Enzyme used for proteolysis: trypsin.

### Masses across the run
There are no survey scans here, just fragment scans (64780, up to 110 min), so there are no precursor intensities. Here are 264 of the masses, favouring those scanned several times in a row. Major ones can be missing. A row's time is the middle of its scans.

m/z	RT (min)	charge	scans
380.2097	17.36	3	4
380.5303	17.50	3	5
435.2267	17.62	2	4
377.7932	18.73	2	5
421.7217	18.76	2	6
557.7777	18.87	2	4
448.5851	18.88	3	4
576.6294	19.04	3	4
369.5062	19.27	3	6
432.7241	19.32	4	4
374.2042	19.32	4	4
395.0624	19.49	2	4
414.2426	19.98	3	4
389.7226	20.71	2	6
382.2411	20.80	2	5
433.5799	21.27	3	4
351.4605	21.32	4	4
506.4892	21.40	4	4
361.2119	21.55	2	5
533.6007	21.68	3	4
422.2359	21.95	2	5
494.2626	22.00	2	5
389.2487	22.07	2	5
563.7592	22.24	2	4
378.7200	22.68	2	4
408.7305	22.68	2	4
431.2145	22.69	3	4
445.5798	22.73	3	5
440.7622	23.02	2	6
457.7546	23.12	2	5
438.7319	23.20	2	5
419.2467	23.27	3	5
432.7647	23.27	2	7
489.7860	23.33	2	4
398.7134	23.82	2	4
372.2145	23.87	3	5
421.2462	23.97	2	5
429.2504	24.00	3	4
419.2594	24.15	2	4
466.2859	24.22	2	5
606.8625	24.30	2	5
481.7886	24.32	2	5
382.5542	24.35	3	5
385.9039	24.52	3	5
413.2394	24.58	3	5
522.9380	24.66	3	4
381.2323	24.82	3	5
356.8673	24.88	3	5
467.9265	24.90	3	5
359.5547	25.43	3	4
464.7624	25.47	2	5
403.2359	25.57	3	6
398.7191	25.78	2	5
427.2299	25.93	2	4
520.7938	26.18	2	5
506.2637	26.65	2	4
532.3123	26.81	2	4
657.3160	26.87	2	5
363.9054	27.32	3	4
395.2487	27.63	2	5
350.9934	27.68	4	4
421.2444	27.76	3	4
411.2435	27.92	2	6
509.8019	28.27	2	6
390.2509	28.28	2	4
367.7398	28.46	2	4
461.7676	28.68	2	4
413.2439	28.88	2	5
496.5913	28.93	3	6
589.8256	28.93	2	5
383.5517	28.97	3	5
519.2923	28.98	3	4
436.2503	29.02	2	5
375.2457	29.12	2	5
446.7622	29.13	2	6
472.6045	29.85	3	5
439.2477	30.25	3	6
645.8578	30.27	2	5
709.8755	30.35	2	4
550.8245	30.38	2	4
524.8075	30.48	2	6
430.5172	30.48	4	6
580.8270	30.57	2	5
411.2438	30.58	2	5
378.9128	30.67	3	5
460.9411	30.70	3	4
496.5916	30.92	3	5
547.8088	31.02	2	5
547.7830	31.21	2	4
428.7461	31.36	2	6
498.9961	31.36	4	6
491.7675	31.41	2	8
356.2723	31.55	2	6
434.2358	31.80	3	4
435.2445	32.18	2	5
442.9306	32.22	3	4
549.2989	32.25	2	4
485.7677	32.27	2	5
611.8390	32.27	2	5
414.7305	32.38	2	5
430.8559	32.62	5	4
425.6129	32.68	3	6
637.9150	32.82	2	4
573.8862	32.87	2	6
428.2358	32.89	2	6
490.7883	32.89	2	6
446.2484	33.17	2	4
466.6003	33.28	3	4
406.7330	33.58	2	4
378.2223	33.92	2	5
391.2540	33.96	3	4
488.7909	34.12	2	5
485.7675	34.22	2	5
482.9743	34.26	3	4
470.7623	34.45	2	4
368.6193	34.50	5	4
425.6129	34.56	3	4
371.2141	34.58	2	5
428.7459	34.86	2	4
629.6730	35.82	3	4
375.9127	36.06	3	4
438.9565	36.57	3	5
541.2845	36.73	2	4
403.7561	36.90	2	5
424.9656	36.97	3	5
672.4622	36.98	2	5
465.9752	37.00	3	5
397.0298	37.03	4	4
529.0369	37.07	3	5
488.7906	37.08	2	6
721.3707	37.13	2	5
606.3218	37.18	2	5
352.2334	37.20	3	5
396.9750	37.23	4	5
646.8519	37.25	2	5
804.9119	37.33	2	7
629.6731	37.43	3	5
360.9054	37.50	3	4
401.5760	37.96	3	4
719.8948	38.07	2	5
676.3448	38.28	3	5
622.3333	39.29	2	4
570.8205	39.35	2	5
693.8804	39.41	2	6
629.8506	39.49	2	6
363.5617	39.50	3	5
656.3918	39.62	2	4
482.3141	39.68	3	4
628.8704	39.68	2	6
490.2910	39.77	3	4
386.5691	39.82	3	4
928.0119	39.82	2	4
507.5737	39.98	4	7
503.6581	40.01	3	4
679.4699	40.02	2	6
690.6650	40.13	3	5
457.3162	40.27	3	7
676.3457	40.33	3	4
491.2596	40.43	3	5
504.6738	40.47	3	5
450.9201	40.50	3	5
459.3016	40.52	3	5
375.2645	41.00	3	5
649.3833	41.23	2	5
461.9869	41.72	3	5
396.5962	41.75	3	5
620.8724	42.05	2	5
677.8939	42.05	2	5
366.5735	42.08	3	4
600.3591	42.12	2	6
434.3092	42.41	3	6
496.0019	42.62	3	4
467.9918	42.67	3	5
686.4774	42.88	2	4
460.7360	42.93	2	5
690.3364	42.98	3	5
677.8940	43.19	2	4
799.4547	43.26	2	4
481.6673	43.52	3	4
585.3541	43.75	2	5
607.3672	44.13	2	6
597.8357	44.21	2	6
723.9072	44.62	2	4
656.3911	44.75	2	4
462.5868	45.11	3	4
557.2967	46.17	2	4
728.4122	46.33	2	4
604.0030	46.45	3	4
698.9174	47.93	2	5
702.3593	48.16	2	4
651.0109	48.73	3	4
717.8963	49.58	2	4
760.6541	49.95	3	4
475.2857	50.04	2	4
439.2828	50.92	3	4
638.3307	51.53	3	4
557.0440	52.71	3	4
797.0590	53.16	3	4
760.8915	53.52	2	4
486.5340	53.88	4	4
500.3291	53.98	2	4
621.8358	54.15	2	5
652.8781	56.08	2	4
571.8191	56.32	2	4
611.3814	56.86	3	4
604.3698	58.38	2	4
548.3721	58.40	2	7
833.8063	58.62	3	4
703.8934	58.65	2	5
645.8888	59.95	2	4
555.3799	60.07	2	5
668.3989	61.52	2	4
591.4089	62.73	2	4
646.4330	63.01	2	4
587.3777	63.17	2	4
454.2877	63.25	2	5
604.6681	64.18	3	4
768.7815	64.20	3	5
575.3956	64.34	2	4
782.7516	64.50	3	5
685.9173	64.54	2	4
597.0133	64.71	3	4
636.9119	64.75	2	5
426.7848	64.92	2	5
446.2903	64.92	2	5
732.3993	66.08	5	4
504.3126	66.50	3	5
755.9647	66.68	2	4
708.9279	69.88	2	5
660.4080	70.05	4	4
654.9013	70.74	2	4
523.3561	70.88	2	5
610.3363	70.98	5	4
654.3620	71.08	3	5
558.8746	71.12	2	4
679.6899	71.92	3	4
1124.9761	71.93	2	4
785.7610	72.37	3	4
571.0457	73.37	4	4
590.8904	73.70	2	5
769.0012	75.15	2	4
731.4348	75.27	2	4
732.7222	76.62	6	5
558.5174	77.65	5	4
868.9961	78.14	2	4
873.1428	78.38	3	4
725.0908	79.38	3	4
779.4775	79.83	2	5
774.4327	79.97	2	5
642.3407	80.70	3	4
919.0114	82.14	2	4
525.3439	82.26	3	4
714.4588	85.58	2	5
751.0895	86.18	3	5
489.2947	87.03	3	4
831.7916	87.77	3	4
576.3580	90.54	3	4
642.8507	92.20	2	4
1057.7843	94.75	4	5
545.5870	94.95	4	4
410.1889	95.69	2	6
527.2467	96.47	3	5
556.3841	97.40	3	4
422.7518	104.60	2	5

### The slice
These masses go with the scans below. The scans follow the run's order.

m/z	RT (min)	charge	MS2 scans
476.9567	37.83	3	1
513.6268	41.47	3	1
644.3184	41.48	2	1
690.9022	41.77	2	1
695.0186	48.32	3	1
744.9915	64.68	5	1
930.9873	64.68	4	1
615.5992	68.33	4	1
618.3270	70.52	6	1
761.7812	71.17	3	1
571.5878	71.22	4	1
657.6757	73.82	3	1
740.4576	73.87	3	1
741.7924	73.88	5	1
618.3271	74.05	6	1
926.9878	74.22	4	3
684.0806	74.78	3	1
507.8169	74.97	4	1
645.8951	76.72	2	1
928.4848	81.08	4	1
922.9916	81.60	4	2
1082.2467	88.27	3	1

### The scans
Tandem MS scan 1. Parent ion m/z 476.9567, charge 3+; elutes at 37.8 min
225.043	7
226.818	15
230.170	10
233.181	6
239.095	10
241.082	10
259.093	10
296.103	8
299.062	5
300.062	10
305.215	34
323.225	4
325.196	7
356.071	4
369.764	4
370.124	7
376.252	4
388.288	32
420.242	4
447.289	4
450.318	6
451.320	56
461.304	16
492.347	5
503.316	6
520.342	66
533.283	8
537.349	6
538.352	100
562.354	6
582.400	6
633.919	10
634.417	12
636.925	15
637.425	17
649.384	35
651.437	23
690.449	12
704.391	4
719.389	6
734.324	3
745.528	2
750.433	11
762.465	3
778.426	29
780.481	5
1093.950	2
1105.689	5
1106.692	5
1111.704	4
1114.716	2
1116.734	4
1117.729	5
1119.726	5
What it could be:
1. SK(+304.21)EELSK(+304.21) (highly likely, 95%)
Marked peaks: int(EE-18) 241.082 | int(EE) 259.093 | whole tag 305.215 | b3^2 325.196 | y1 451.320 | a2 492.347 | b2-17 503.316 | b2 520.342 | y2 538.352 | int(K(+304.21)E) 562.354 | b3 649.384 | y3 651.437 | a4 750.433 | y4-18 762.465 | b4 778.426 | y4 780.481

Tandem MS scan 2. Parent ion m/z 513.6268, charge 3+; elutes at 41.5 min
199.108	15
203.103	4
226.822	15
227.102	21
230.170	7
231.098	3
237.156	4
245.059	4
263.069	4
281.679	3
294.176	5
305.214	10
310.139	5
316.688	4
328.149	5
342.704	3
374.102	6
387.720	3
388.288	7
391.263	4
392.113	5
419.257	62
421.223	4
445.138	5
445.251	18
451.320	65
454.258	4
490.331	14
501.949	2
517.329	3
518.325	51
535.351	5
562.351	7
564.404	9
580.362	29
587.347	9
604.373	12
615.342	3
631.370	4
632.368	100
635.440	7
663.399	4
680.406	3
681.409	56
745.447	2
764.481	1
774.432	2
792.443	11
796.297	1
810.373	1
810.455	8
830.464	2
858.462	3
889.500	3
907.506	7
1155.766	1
What it could be:
1. (+304.21)-NVNPETEK(+304.21) (almost certain, 99%)
Marked peaks: int(PE-28) 199.108 | int(ET-28) 203.103 | int(PE) 227.102 | int(ET) 231.098 | y2-18^2 281.679 | whole tag 305.214 | int(PET-18) 310.139 | int(PET) 328.149 | a1 391.263 | b1 419.257 | y5-18^2 445.251 | y1 451.320 | y5^2 454.258 | a2 490.331 | b2 518.325 | y2-18 562.351 | y2 580.362 | a3 604.373 | b3-17 615.342 | b3 632.368 | y3-18 663.399 | y3 681.409 | y4-18 792.443 | y4 810.455 | a5 830.464 | b5 858.462 | y5-18 889.500 | y5 907.506

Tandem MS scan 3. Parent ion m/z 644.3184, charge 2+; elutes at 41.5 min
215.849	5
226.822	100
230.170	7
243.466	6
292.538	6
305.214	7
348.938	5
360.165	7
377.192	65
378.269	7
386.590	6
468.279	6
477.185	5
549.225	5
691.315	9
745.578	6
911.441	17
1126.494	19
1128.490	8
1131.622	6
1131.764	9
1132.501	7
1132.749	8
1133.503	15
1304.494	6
What it could be: unknown

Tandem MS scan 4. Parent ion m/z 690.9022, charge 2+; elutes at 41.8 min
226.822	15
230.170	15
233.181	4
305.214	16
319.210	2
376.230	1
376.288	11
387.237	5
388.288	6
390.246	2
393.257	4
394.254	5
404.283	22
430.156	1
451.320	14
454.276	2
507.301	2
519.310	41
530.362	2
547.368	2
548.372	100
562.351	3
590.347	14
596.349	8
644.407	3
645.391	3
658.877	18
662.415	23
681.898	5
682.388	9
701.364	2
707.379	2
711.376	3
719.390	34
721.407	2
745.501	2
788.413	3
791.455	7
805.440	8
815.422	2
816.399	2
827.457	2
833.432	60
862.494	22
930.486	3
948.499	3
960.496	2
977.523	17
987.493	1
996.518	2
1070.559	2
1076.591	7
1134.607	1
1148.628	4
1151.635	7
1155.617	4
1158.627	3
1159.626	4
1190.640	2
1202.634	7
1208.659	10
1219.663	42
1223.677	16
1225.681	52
What it could be:
1. (+304.21)-VDAENPK(+304.21) (almost certain, 99%)
Marked peaks: whole tag 305.214 | a1 376.288 | b1 404.283 | int(DAEN) 430.156 | y1 451.320 | b2 519.310 | y2-18 530.362 | y2 548.372 | a3 562.351 | b3 590.347 | y3-18 644.407 | y3-17 645.391 | y3 662.415 | precursor-18^2 681.898 | precursor-17^2 682.388 | b4 719.390 | y4 791.455 | a5 805.440 | b5-18 815.422 | b5-17 816.399 | b5 833.432 | y5 862.494 | b6 930.486 | y6-17 960.496 | y6 977.523

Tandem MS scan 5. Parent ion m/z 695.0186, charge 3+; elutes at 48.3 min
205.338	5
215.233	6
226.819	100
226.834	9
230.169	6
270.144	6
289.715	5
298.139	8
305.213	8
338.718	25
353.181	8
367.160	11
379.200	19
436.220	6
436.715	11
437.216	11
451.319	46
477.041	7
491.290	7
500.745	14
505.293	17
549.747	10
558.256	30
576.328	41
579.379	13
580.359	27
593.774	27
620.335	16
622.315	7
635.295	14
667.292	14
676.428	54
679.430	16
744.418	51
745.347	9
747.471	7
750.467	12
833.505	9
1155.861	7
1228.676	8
What it could be:
1. (+304.21)-WEHN(+0.98)QDAM(+15.99)AVEK(+304.21) (more likely than not, 65%)
2. (+304.21)-WEHNQ(+0.98)DAM(+15.99)AVEK(+304.21) (less likely, 35%)
The doubt is over which residue is modified.
Marked peaks for the first candidate: whole tag 305.213 | b3^2 379.200 | b4^2 436.715 | b4^2 isotope 437.216 | y1 451.319 | b1 491.290 | b5^2 500.745 | b6-17^2 549.747 | b6^2 558.256 | y2 580.359 | b7^2 593.774 | b2 620.335 | b8^2 667.292 | y3 679.430 | y4 750.467 | y5-64 833.505

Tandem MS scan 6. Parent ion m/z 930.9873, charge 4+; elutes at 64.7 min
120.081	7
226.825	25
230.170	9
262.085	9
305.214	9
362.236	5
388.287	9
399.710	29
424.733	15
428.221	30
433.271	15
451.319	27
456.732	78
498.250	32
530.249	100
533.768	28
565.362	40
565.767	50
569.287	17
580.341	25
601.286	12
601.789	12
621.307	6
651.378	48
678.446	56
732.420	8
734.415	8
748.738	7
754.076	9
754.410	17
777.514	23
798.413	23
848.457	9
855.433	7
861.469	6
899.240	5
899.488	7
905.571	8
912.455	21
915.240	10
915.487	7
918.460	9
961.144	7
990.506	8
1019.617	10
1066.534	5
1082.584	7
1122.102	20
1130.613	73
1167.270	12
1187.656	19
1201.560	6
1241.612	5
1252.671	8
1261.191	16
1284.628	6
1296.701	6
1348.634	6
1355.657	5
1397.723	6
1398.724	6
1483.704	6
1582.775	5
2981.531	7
What it could be:
1. (+304.21)-GAFAM(+15.99)GGM(+15.99)AAFIPSK(+304.21)DEEHNNQVLNK(+304.21) (almost certain, 99%)
Marked peaks: immonium F 120.081 | int(M(+15.99)GG) 262.085 | whole tag 305.214 | b1 362.236 | b2 433.271 | y1 451.319 | y2 565.362 | b3 580.341 | b4 651.378 | y3 678.446 | int(PSK(+304.21)D) 732.420 | b5-64 734.415 | y14^3 754.076 | y14^3 isotope 754.410 | y4 777.514 | b5 798.413 | b7-64 848.457 | b6 855.433 | y5 905.571 | b7 912.455 | int(PSK(+304.21)DEE) 990.506 | y6 1019.617 | b9-64 1066.534 | y14-17^2 1122.102 | y14^2 1130.613 | b10 1201.560 | b11-64 1284.628 | b11 1348.634 | b12-64 1397.723 | b12-64 isotope 1398.724

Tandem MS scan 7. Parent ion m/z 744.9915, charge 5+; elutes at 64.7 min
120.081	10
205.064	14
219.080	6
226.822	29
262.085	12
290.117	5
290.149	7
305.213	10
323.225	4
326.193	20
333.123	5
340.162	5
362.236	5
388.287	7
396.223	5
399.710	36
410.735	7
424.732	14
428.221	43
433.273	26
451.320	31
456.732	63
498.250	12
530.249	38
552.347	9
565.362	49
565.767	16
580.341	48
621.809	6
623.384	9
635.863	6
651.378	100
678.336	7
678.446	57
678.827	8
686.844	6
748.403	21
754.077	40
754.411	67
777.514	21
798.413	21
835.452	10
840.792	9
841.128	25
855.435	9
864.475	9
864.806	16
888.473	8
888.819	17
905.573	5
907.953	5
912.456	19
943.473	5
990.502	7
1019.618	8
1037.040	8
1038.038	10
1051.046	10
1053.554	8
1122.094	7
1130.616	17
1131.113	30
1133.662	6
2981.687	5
The same neutral mass as scan 6, in a different charge state and at about the same time. The peaks in common include scan 6's y1, y2, y3, y4, y5, y6, y14^2 and y14^3.
What it could be:
1. (+304.21)-GAFAM(+15.99)GGM(+15.99)AAFIPSK(+304.21)DEEHNNQVLNK(+304.21) (almost certain, 99%)
Marked peaks: immonium F 120.081 | int(M(+15.99)G) 205.064 | int(AM(+15.99)) 219.080 | int(M(+15.99)GG) 262.085 | int(M(+15.99)AA) 290.117 | int(AFA) 290.149 | whole tag 305.213 | int(AM(+15.99)GG) 333.123 | b1 362.236 | b2 433.273 | y1 451.320 | a3 552.347 | y2 565.362 | b3 580.341 | a4 623.384 | y8^2 635.863 | b4 651.378 | y3 678.446 | y14^3 754.077 | y14^3 isotope 754.411 | y4 777.514 | b5 798.413 | y16^3 840.792 | y16^3 isotope 841.128 | b6 855.435 | y17^3 864.475 | y17^3 isotope 864.806 | y5 905.573 | b7 912.456 | int(PSK(+304.21)DEE) 990.502 | y6 1019.618 | y14-17^2 1122.094 | y14^2 1130.616 | y14^2 isotope 1131.113 | y7 1133.662

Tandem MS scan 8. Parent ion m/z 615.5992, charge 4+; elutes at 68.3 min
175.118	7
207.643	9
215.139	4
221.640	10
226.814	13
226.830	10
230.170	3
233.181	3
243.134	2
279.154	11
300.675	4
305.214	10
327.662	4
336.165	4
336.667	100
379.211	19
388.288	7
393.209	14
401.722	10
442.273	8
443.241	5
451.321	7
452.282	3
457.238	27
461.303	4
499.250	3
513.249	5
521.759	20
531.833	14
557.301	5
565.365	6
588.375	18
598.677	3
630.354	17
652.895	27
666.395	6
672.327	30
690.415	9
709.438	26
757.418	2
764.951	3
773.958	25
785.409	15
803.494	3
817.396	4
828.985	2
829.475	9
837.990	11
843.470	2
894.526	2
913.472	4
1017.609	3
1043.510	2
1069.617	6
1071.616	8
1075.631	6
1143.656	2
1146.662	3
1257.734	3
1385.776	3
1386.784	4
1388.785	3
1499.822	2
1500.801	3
What it could be:
1. (+304.21)-HDDLQELELK(+304.21)GGEVIR (almost certain, 99%)
Marked peaks: y1 175.118 | int(EL-28) 215.139 | b1^2 221.640 | int(EL) 243.134 | b2^2 279.154 | whole tag 305.214 | b3-18^2 327.662 | b3^2 336.667 | b4^2 393.209 | b1 442.273 | b5^2 457.238 | b6-17^2 513.249 | b6^2 521.759 | y7^2 531.833 | b2 557.301 | y8^2 588.375 | y6 630.354 | y9^2 652.895 | b3 672.327 | y10^2 709.438 | a4 757.418 | y11-18^2 764.951 | y11^2 773.958 | b4 785.409 | y12-18^2 828.985 | y12-17^2 829.475 | y12^2 837.990 | y13^2 894.526 | b5 913.472

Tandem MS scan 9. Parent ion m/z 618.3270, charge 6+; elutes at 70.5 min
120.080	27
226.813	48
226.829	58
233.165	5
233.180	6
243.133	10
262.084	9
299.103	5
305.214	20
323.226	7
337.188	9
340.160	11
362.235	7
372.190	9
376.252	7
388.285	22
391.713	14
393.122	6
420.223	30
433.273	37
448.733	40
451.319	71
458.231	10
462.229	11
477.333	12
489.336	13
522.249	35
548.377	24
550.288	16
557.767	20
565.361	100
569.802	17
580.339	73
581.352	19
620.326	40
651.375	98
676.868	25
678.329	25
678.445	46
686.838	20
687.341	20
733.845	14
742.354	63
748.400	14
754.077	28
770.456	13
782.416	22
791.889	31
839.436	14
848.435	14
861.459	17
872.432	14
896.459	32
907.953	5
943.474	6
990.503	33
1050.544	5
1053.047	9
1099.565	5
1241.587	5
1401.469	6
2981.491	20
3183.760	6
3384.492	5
Against scan 6, this peptide measures about 16.00 Da lighter. Recurring here: that scan's b1, b2, b3, b4, y1, y2, y3 and y14^3. Moved by the same mass: that scan's b5 to 782.416, b6 to 839.436, b7 to 896.459.
What it could be:
1. (+304.21)-GAFAMGGM(+15.99)AAFIPSK(+304.21)DEEHNNQVLNK(+304.21) (highly likely, 90%)
Marked peaks: immonium F 120.080 | int(GGM(+15.99)) 262.084 | whole tag 305.214 | b1 362.235 | int(MGGM(+15.99)) 393.122 | b2 433.273 | y1 451.319 | y2 565.361 | b3 580.339 | b4 651.375 | y3 678.445 | y14^3 754.077 | b5 782.416 | b6 839.436 | int(PSK(+304.21)DE) 861.459 | b7 896.459 | int(PSK(+304.21)DEE) 990.503

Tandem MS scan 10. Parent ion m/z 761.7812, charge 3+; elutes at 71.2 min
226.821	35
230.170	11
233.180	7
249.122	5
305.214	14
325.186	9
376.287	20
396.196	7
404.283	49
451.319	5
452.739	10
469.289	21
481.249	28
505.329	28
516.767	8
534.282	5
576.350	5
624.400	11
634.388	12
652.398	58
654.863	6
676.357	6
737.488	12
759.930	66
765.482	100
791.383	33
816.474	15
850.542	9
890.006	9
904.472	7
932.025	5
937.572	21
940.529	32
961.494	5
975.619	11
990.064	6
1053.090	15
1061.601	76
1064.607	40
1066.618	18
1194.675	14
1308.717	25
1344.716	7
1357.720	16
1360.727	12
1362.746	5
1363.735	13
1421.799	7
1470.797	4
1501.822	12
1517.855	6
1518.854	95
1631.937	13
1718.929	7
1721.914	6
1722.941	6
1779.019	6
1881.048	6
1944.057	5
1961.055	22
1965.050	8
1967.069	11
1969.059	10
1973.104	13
What it could be:
1. (+304.21)-VTFLPINQESAATK(+304.21)R (almost certain, 99%)
Marked peaks: int(TF) 249.122 | whole tag 305.214 | int(PIN) 325.186 | a1 376.287 | b1 404.283 | y6^2 469.289 | b2 505.329 | a3 624.400 | b3-18 634.388 | b3 652.398 | y9^2 654.863 | a4 737.488 | y11^2 759.930 | b4 765.482 | y12^2 816.474 | y5 850.542 | y13^2 890.006 | y14-17^2 932.025 | y6 937.572 | y14^2 940.529 | b6 975.619 | y7 1066.618 | y8 1194.675 | y9 1308.717 | y10 1421.799 | y11-17 1501.822 | y11 1518.854 | y12 1631.937 | y13 1779.019

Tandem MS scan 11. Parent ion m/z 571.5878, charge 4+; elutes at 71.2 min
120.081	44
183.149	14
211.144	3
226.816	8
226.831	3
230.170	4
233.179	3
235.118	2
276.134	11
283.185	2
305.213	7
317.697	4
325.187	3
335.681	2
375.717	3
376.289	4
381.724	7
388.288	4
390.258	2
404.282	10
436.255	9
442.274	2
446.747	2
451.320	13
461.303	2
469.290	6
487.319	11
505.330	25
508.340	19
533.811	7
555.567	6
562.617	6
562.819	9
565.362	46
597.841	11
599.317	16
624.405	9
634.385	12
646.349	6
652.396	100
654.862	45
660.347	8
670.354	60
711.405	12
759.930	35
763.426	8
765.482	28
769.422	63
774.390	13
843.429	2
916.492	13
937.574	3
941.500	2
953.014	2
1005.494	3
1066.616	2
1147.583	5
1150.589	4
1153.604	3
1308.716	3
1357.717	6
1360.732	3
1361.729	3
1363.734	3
The same neutral mass as scan 10, at another charge and at about the same time. Shared peaks include scan 10's b3, b4, y6, y6^2, y7, y9, y9^2 and y11^2.
What it could be:
1. (+304.21)-VTFLPINQESAATK(+304.21)R (almost certain, 99%)
Marked peaks: immonium F 120.081 | int(LP-28) 183.149 | int(LP) 211.144 | whole tag 305.213 | int(PIN) 325.187 | a1 376.289 | y4^2 390.258 | b1 404.282 | y6^2 469.290 | b2-18 487.319 | b2 505.330 | y7^2 533.811 | y8^2 597.841 | a3 624.405 | b3-18 634.385 | y9-17^2 646.349 | b3 652.396 | y9^2 654.862 | y10^2 711.405 | y11^2 759.930 | b4 765.482 | y6 937.574 | y7 1066.616 | y9 1308.716

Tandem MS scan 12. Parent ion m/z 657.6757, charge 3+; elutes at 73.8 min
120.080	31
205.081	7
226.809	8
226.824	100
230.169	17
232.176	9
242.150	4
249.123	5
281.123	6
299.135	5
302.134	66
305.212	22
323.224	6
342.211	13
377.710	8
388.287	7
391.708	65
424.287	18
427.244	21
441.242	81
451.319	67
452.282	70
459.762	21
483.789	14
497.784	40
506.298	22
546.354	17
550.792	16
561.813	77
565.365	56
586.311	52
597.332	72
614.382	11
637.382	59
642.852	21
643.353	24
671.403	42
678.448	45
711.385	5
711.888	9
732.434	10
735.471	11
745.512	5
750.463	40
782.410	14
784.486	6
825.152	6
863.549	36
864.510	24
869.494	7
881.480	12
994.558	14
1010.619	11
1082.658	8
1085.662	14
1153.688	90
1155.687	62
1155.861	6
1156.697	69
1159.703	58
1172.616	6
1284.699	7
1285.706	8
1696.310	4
What it could be:
1. (+304.21)-HGGPEVLQAVEFTPAD (almost certain, 99%)
Marked peaks: immonium F 120.080 | y2 205.081 | y3 302.134 | whole tag 305.212 | b5^2 391.708 | b6^2 441.242 | b7^2 497.784 | b8^2 561.813 | b9^2 597.332 | b11^2 711.385 | b11^2 isotope 711.888 | b5 782.410 | b6 881.480 | b7 994.558

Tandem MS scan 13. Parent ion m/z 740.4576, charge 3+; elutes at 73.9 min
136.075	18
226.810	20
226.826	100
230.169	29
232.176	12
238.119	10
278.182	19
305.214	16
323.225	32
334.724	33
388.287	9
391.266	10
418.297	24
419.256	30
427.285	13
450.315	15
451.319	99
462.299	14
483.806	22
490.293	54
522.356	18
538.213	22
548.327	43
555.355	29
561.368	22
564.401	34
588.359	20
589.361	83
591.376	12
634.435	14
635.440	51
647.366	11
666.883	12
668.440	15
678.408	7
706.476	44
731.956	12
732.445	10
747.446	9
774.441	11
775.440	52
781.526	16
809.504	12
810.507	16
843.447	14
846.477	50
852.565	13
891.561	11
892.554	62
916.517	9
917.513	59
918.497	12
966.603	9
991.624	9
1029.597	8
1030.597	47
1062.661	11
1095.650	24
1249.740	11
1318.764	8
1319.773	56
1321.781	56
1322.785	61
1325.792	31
What it could be: no reliable match
Part of the spectrum fits: (+304.21)-NAVWAAIK(+304.21), charge 2, m/z 740.96; its peaks: y1 451.319 | b2 490.293 | y2 564.401 | b3 589.361 | y3 635.440 | y4 706.476 | b4 775.440 | b5 846.477 | y5 892.554 | b6 917.513 | y6 991.624 | b7 1030.597 | y7 1062.661

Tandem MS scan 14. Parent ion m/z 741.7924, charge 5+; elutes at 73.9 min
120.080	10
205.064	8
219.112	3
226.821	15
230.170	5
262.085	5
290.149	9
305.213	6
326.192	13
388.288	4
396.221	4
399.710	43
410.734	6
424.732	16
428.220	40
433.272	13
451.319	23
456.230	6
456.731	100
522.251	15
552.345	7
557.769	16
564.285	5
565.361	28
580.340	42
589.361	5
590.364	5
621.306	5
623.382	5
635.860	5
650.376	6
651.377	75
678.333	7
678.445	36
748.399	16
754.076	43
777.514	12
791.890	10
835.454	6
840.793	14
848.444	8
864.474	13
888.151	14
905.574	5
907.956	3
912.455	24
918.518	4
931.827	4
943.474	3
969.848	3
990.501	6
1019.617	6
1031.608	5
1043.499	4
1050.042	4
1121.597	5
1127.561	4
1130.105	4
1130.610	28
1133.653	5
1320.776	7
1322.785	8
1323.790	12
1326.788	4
The same neutral mass as scan 9, at another charge, but 3 min later. A modification may sit on another residue here, which would move the fragments between the two sites. Recurring here: that scan's b2, b3, b4, y1, y2, y3 and y14^3.
What it could be:
1. (+304.21)-GAFAM(+15.99)GGMAAFIPSK(+304.21)DEEHNNQVLNK(+304.21) (almost certain, 99%)
Marked peaks: immonium F 120.080 | int(M(+15.99)G) 205.064 | int(AF) 219.112 | int(M(+15.99)GG) 262.085 | int(AFA) 290.149 | whole tag 305.213 | b2 433.272 | y1 451.319 | a3 552.345 | y2 565.361 | b3 580.340 | a4 623.382 | y8^2 635.860 | b4 651.377 | y3 678.445 | y14^3 754.076 | y4 777.514 | y16^3 840.793 | y17^3 864.474 | y18^3 888.151 | y5 905.574 | b7 912.455 | y19^3 931.827 | y21^3 969.848 | int(PSK(+304.21)DEE) 990.501 | y6 1019.617 | b8 1043.499 | y14-18^2 1121.597 | y14^2 1130.610 | y7 1133.653

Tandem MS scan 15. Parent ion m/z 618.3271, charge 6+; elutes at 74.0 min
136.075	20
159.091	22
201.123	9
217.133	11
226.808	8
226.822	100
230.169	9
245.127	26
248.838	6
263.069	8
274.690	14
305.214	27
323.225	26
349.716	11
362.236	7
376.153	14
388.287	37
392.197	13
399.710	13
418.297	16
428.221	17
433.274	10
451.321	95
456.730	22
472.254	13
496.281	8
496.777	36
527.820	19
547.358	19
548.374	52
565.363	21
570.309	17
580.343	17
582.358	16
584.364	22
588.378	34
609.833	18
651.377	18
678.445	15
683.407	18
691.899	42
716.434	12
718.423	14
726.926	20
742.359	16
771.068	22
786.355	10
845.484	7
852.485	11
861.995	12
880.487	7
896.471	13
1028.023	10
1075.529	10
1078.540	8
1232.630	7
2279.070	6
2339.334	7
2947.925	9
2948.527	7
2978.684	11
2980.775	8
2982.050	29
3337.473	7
The same precursor as scan 9, but 4 min later. A modification may sit on another residue here, which would move the fragments between the two sites. The peaks in common include that scan's b1, b2, b3, b4, y1, y2 and y3.
What it could be:
1. (+304.21)-GAFAM(+15.99)GGMAAFIPSK(+304.21)DEEHNNQVLNK(+304.21) (highly likely, 90%)
Marked peaks: whole tag 305.214 | b1 362.236 | b2 433.274 | y1 451.321 | y2 565.363 | b3 580.343 | b4 651.377 | y3 678.445

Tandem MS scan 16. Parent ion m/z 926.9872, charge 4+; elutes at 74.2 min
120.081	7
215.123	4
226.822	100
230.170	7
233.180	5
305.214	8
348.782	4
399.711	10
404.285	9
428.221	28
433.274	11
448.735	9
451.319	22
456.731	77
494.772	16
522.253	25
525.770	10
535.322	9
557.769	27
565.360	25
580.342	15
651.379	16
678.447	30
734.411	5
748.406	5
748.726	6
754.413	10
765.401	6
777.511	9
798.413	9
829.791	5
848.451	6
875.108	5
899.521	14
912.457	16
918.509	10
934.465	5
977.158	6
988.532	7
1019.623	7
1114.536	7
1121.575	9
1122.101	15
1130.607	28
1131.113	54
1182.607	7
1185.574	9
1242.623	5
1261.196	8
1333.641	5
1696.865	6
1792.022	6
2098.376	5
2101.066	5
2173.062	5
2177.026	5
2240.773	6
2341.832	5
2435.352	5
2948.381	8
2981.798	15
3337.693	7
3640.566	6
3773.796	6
Same neutral mass as scan 15, at another charge and at about the same time. Recurring here: that scan's b2, b3, b4, y1, y2 and y3.
What it could be:
1. (+304.21)-GAFAM(+15.99)GGMAAFIPSK(+304.21)DEEHNNQVLNK(+304.21) (almost certain, 99%)
Marked peaks: immonium F 120.081 | whole tag 305.214 | b2 433.274 | y1 451.319 | y2 565.360 | b3 580.342 | b4 651.379 | y3 678.447 | b5-64 734.411 | y4 777.511 | b5 798.413 | b7 912.457 | y6 1019.623 | b9 1114.536 | b10-64 1121.575 | y14-17^2 1122.101 | y14^2 1130.607 | y14^2 isotope 1131.113 | b10 1185.574

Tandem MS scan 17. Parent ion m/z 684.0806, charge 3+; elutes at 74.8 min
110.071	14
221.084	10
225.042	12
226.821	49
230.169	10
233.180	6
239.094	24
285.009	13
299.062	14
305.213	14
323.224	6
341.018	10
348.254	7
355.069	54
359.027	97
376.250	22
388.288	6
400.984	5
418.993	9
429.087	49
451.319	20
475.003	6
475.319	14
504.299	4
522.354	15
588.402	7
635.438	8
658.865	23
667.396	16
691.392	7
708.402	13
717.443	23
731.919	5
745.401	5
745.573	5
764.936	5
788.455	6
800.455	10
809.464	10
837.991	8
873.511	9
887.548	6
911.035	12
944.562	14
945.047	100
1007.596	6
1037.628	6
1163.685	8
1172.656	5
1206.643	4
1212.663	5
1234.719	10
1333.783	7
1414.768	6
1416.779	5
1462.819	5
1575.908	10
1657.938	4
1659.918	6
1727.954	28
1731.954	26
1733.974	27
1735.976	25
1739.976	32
What it could be: unidentified

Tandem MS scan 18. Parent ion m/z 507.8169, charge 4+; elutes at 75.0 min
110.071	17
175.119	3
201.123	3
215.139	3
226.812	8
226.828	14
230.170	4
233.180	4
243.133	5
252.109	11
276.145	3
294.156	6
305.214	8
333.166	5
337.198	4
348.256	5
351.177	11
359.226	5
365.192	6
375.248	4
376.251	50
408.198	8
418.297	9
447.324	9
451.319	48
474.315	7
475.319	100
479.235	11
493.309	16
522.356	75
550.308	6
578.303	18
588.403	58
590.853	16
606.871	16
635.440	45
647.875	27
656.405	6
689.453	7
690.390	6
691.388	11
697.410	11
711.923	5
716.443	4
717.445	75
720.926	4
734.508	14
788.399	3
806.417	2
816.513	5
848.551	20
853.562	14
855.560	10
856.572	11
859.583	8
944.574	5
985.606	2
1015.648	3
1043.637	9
What it could be:
1. (+304.21)-AVLEVAGVHNVLAK(+304.21) (almost certain, 99%)
Marked peaks: immonium H 110.071 | int(LE-28) 215.139 | int(LE) 243.133 | int(HN) 252.109 | int(GVH) 294.156 | whole tag 305.214 | a1 348.256 | int(VHN) 351.177 | int(AGVH) 365.192 | b1 376.251 | int(GVHN) 408.198 | a2 447.324 | y1 451.319 | b2 475.319 | y6^2 493.309 | y2 522.356 | b3 588.403 | b9^2 590.853 | y9^2 606.871 | y3 635.440 | b10^2 647.875 | y10^2 656.405 | a4 689.453 | b11^2 697.410 | y11-18^2 711.923 | b4 717.445 | y11^2 720.926 | y4 734.508 | b5 816.513 | y5 848.551 | b7 944.574 | y6 985.606 | a8 1015.648 | b8 1043.637

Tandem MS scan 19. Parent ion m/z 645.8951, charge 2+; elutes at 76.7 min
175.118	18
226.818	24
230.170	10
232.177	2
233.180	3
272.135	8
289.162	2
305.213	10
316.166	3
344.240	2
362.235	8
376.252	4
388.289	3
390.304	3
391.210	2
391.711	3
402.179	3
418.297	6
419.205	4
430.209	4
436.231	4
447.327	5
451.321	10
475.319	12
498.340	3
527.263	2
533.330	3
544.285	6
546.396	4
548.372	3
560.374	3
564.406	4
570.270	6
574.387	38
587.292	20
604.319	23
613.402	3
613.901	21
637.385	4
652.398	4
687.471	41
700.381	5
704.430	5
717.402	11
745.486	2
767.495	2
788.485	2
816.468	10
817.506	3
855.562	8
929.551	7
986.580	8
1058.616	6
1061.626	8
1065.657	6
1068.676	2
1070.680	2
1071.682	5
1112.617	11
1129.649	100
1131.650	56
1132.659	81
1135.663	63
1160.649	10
What it could be:
1. (+304.21)-GLVIPAFNR (almost certain, 99%)
Marked peaks: y1 175.118 | y2-17 272.135 | y2 289.162 | whole tag 305.213 | int(PAF) 316.166 | b1 362.235 | y3-17 419.205 | int(PAFN) 430.209 | y3 436.231 | a2 447.327 | b2 475.319 | a3 546.396 | b3 574.387 | y5-17 587.292 | y5 604.319 | precursor-17^2 637.385 | b4 687.471 | y6-17 700.381 | y6 717.402 | y7 816.468 | b6 855.562 | y8 929.551

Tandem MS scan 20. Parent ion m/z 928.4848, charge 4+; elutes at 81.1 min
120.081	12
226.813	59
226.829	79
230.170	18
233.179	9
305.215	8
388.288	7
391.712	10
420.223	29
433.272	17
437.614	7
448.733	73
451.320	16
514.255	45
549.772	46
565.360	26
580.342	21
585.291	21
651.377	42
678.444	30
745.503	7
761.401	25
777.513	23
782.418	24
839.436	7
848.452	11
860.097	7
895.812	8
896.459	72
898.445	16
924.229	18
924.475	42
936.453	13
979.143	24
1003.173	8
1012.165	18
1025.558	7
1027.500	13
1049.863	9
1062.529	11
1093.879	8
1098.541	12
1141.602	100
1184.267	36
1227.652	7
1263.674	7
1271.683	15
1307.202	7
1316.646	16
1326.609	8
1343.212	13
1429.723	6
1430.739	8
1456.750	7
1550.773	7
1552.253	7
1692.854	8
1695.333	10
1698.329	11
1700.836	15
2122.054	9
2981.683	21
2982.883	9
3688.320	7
Compared with scan 14, the neutral mass is about 5.98 Da heavier. Recurring here: scan 14's b2, b3, b4, y1, y2, y3 and y4.
What it could be:
1. (+304.21)-GAFAMGGMAAFIPSK(+304.21)DEEHNNQVLNK(+304.21) with a sodium ion in place of a proton (+21.982 Da); the site is not settled (highly likely, 90%)
Marked peaks: immonium F 120.081 | whole tag 305.215 | b2 433.272 | y1 451.320 | y2 565.360 | b3 580.342 | b4 651.377 | y3 678.444 | y14^3 761.401 | y4 777.513 | b5 782.418 | b6 839.436 | b19^3 860.097 | b7 896.459 | precursor-17^4 924.229 | precursor-17^4 isotope 924.475 | b8 1027.500 | b9 1098.541 | y14^2 1141.602 | y16^2 1271.683 | y17^2 1307.202 | b11 1316.646 | b12 1429.723 | y21-17^2 1456.750 | y10 1550.773

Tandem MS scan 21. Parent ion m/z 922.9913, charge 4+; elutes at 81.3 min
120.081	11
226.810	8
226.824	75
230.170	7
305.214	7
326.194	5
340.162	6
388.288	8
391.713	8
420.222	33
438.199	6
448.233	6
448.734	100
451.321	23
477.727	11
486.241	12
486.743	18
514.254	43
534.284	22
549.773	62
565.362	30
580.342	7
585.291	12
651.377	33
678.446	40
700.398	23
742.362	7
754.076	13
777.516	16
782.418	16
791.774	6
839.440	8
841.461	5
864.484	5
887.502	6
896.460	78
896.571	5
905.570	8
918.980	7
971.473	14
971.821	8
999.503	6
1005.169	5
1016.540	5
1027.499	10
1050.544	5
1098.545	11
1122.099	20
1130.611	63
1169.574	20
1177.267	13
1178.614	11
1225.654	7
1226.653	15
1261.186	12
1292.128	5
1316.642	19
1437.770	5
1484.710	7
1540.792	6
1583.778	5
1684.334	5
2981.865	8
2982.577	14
Against scan 9, this peptide measures about 15.98 Da lighter. Shared peaks include scan 9's b4, b5, b6, b7, y1, y2, y3 and y14^3.
What it could be:
1. (+304.21)-GAFAMGGMAAFIPSK(+304.21)DEEHNNQVLNK(+304.21) (almost certain, 99%)
Marked peaks: immonium F 120.081 | whole tag 305.214 | y1 451.321 | y2 565.362 | b3 580.342 | b4 651.377 | y3 678.446 | y14^3 754.076 | y4 777.516 | b5 782.418 | y15^3 791.774 | b6 839.440 | b7 896.460 | y5 905.570 | b22^3 971.473 | a8 999.503 | b8 1027.499 | b9 1098.545 | y14-17^2 1122.099 | y14^2 1130.611 | b10 1169.574 | b11 1316.642

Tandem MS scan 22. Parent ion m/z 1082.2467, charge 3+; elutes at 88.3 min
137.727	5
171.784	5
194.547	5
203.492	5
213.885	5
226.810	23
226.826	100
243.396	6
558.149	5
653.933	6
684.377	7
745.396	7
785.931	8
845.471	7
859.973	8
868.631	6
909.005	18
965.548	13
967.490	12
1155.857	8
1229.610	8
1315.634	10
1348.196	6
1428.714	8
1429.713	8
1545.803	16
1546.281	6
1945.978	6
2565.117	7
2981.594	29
What it could be:
1. (+304.21)-TEGK(+304.21)QSPFSFVLSFNPADVQPNAR (about even, 60%)
Marked peaks: y6 684.377 | b9^2 785.931 | b11^2 909.005 | b12^2 965.548 | y9 967.490 | y12 1315.634 | y13 1428.714 | y13 isotope 1429.713

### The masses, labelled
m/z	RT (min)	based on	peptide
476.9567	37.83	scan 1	SK(+304.21)EELSK(+304.21)
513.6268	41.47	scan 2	(+304.21)-NVNPETEK(+304.21)
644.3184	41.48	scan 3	unknown
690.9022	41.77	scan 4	(+304.21)-VDAENPK(+304.21)
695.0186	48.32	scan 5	(+304.21)-WEHN(+0.98)QDAM(+15.99)AVEK(+304.21) (site uncertain)
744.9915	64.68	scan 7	(+304.21)-GAFAM(+15.99)GGM(+15.99)AAFIPSK(+304.21)DEEHNNQVLNK(+304.21)
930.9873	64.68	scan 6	(+304.21)-GAFAM(+15.99)GGM(+15.99)AAFIPSK(+304.21)DEEHNNQVLNK(+304.21)
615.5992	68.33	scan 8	(+304.21)-HDDLQELELK(+304.21)GGEVIR
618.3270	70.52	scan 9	(+304.21)-GAFAMGGM(+15.99)AAFIPSK(+304.21)DEEHNNQVLNK(+304.21)
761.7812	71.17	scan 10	(+304.21)-VTFLPINQESAATK(+304.21)R
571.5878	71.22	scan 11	(+304.21)-VTFLPINQESAATK(+304.21)R
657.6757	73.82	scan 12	(+304.21)-HGGPEVLQAVEFTPAD
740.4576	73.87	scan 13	unknown
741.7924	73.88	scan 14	(+304.21)-GAFAM(+15.99)GGMAAFIPSK(+304.21)DEEHNNQVLNK(+304.21)
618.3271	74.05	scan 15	(+304.21)-GAFAM(+15.99)GGMAAFIPSK(+304.21)DEEHNNQVLNK(+304.21)
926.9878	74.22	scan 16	(+304.21)-GAFAM(+15.99)GGMAAFIPSK(+304.21)DEEHNNQVLNK(+304.21)
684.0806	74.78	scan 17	unknown
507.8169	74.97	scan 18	(+304.21)-AVLEVAGVHNVLAK(+304.21)
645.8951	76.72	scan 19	(+304.21)-GLVIPAFNR
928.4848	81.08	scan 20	(+304.21)-GAFAMGGMAAFIPSK(+304.21)DEEHNNQVLNK(+304.21), carrying a sodium ion in place of a proton (+21.982 Da) at an undetermined site
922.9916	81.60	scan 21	(+304.21)-GAFAMGGMAAFIPSK(+304.21)DEEHNNQVLNK(+304.21)
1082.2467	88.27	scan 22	(+304.21)-TEGK(+304.21)QSPFSFVLSFNPADVQPNAR (uncertain)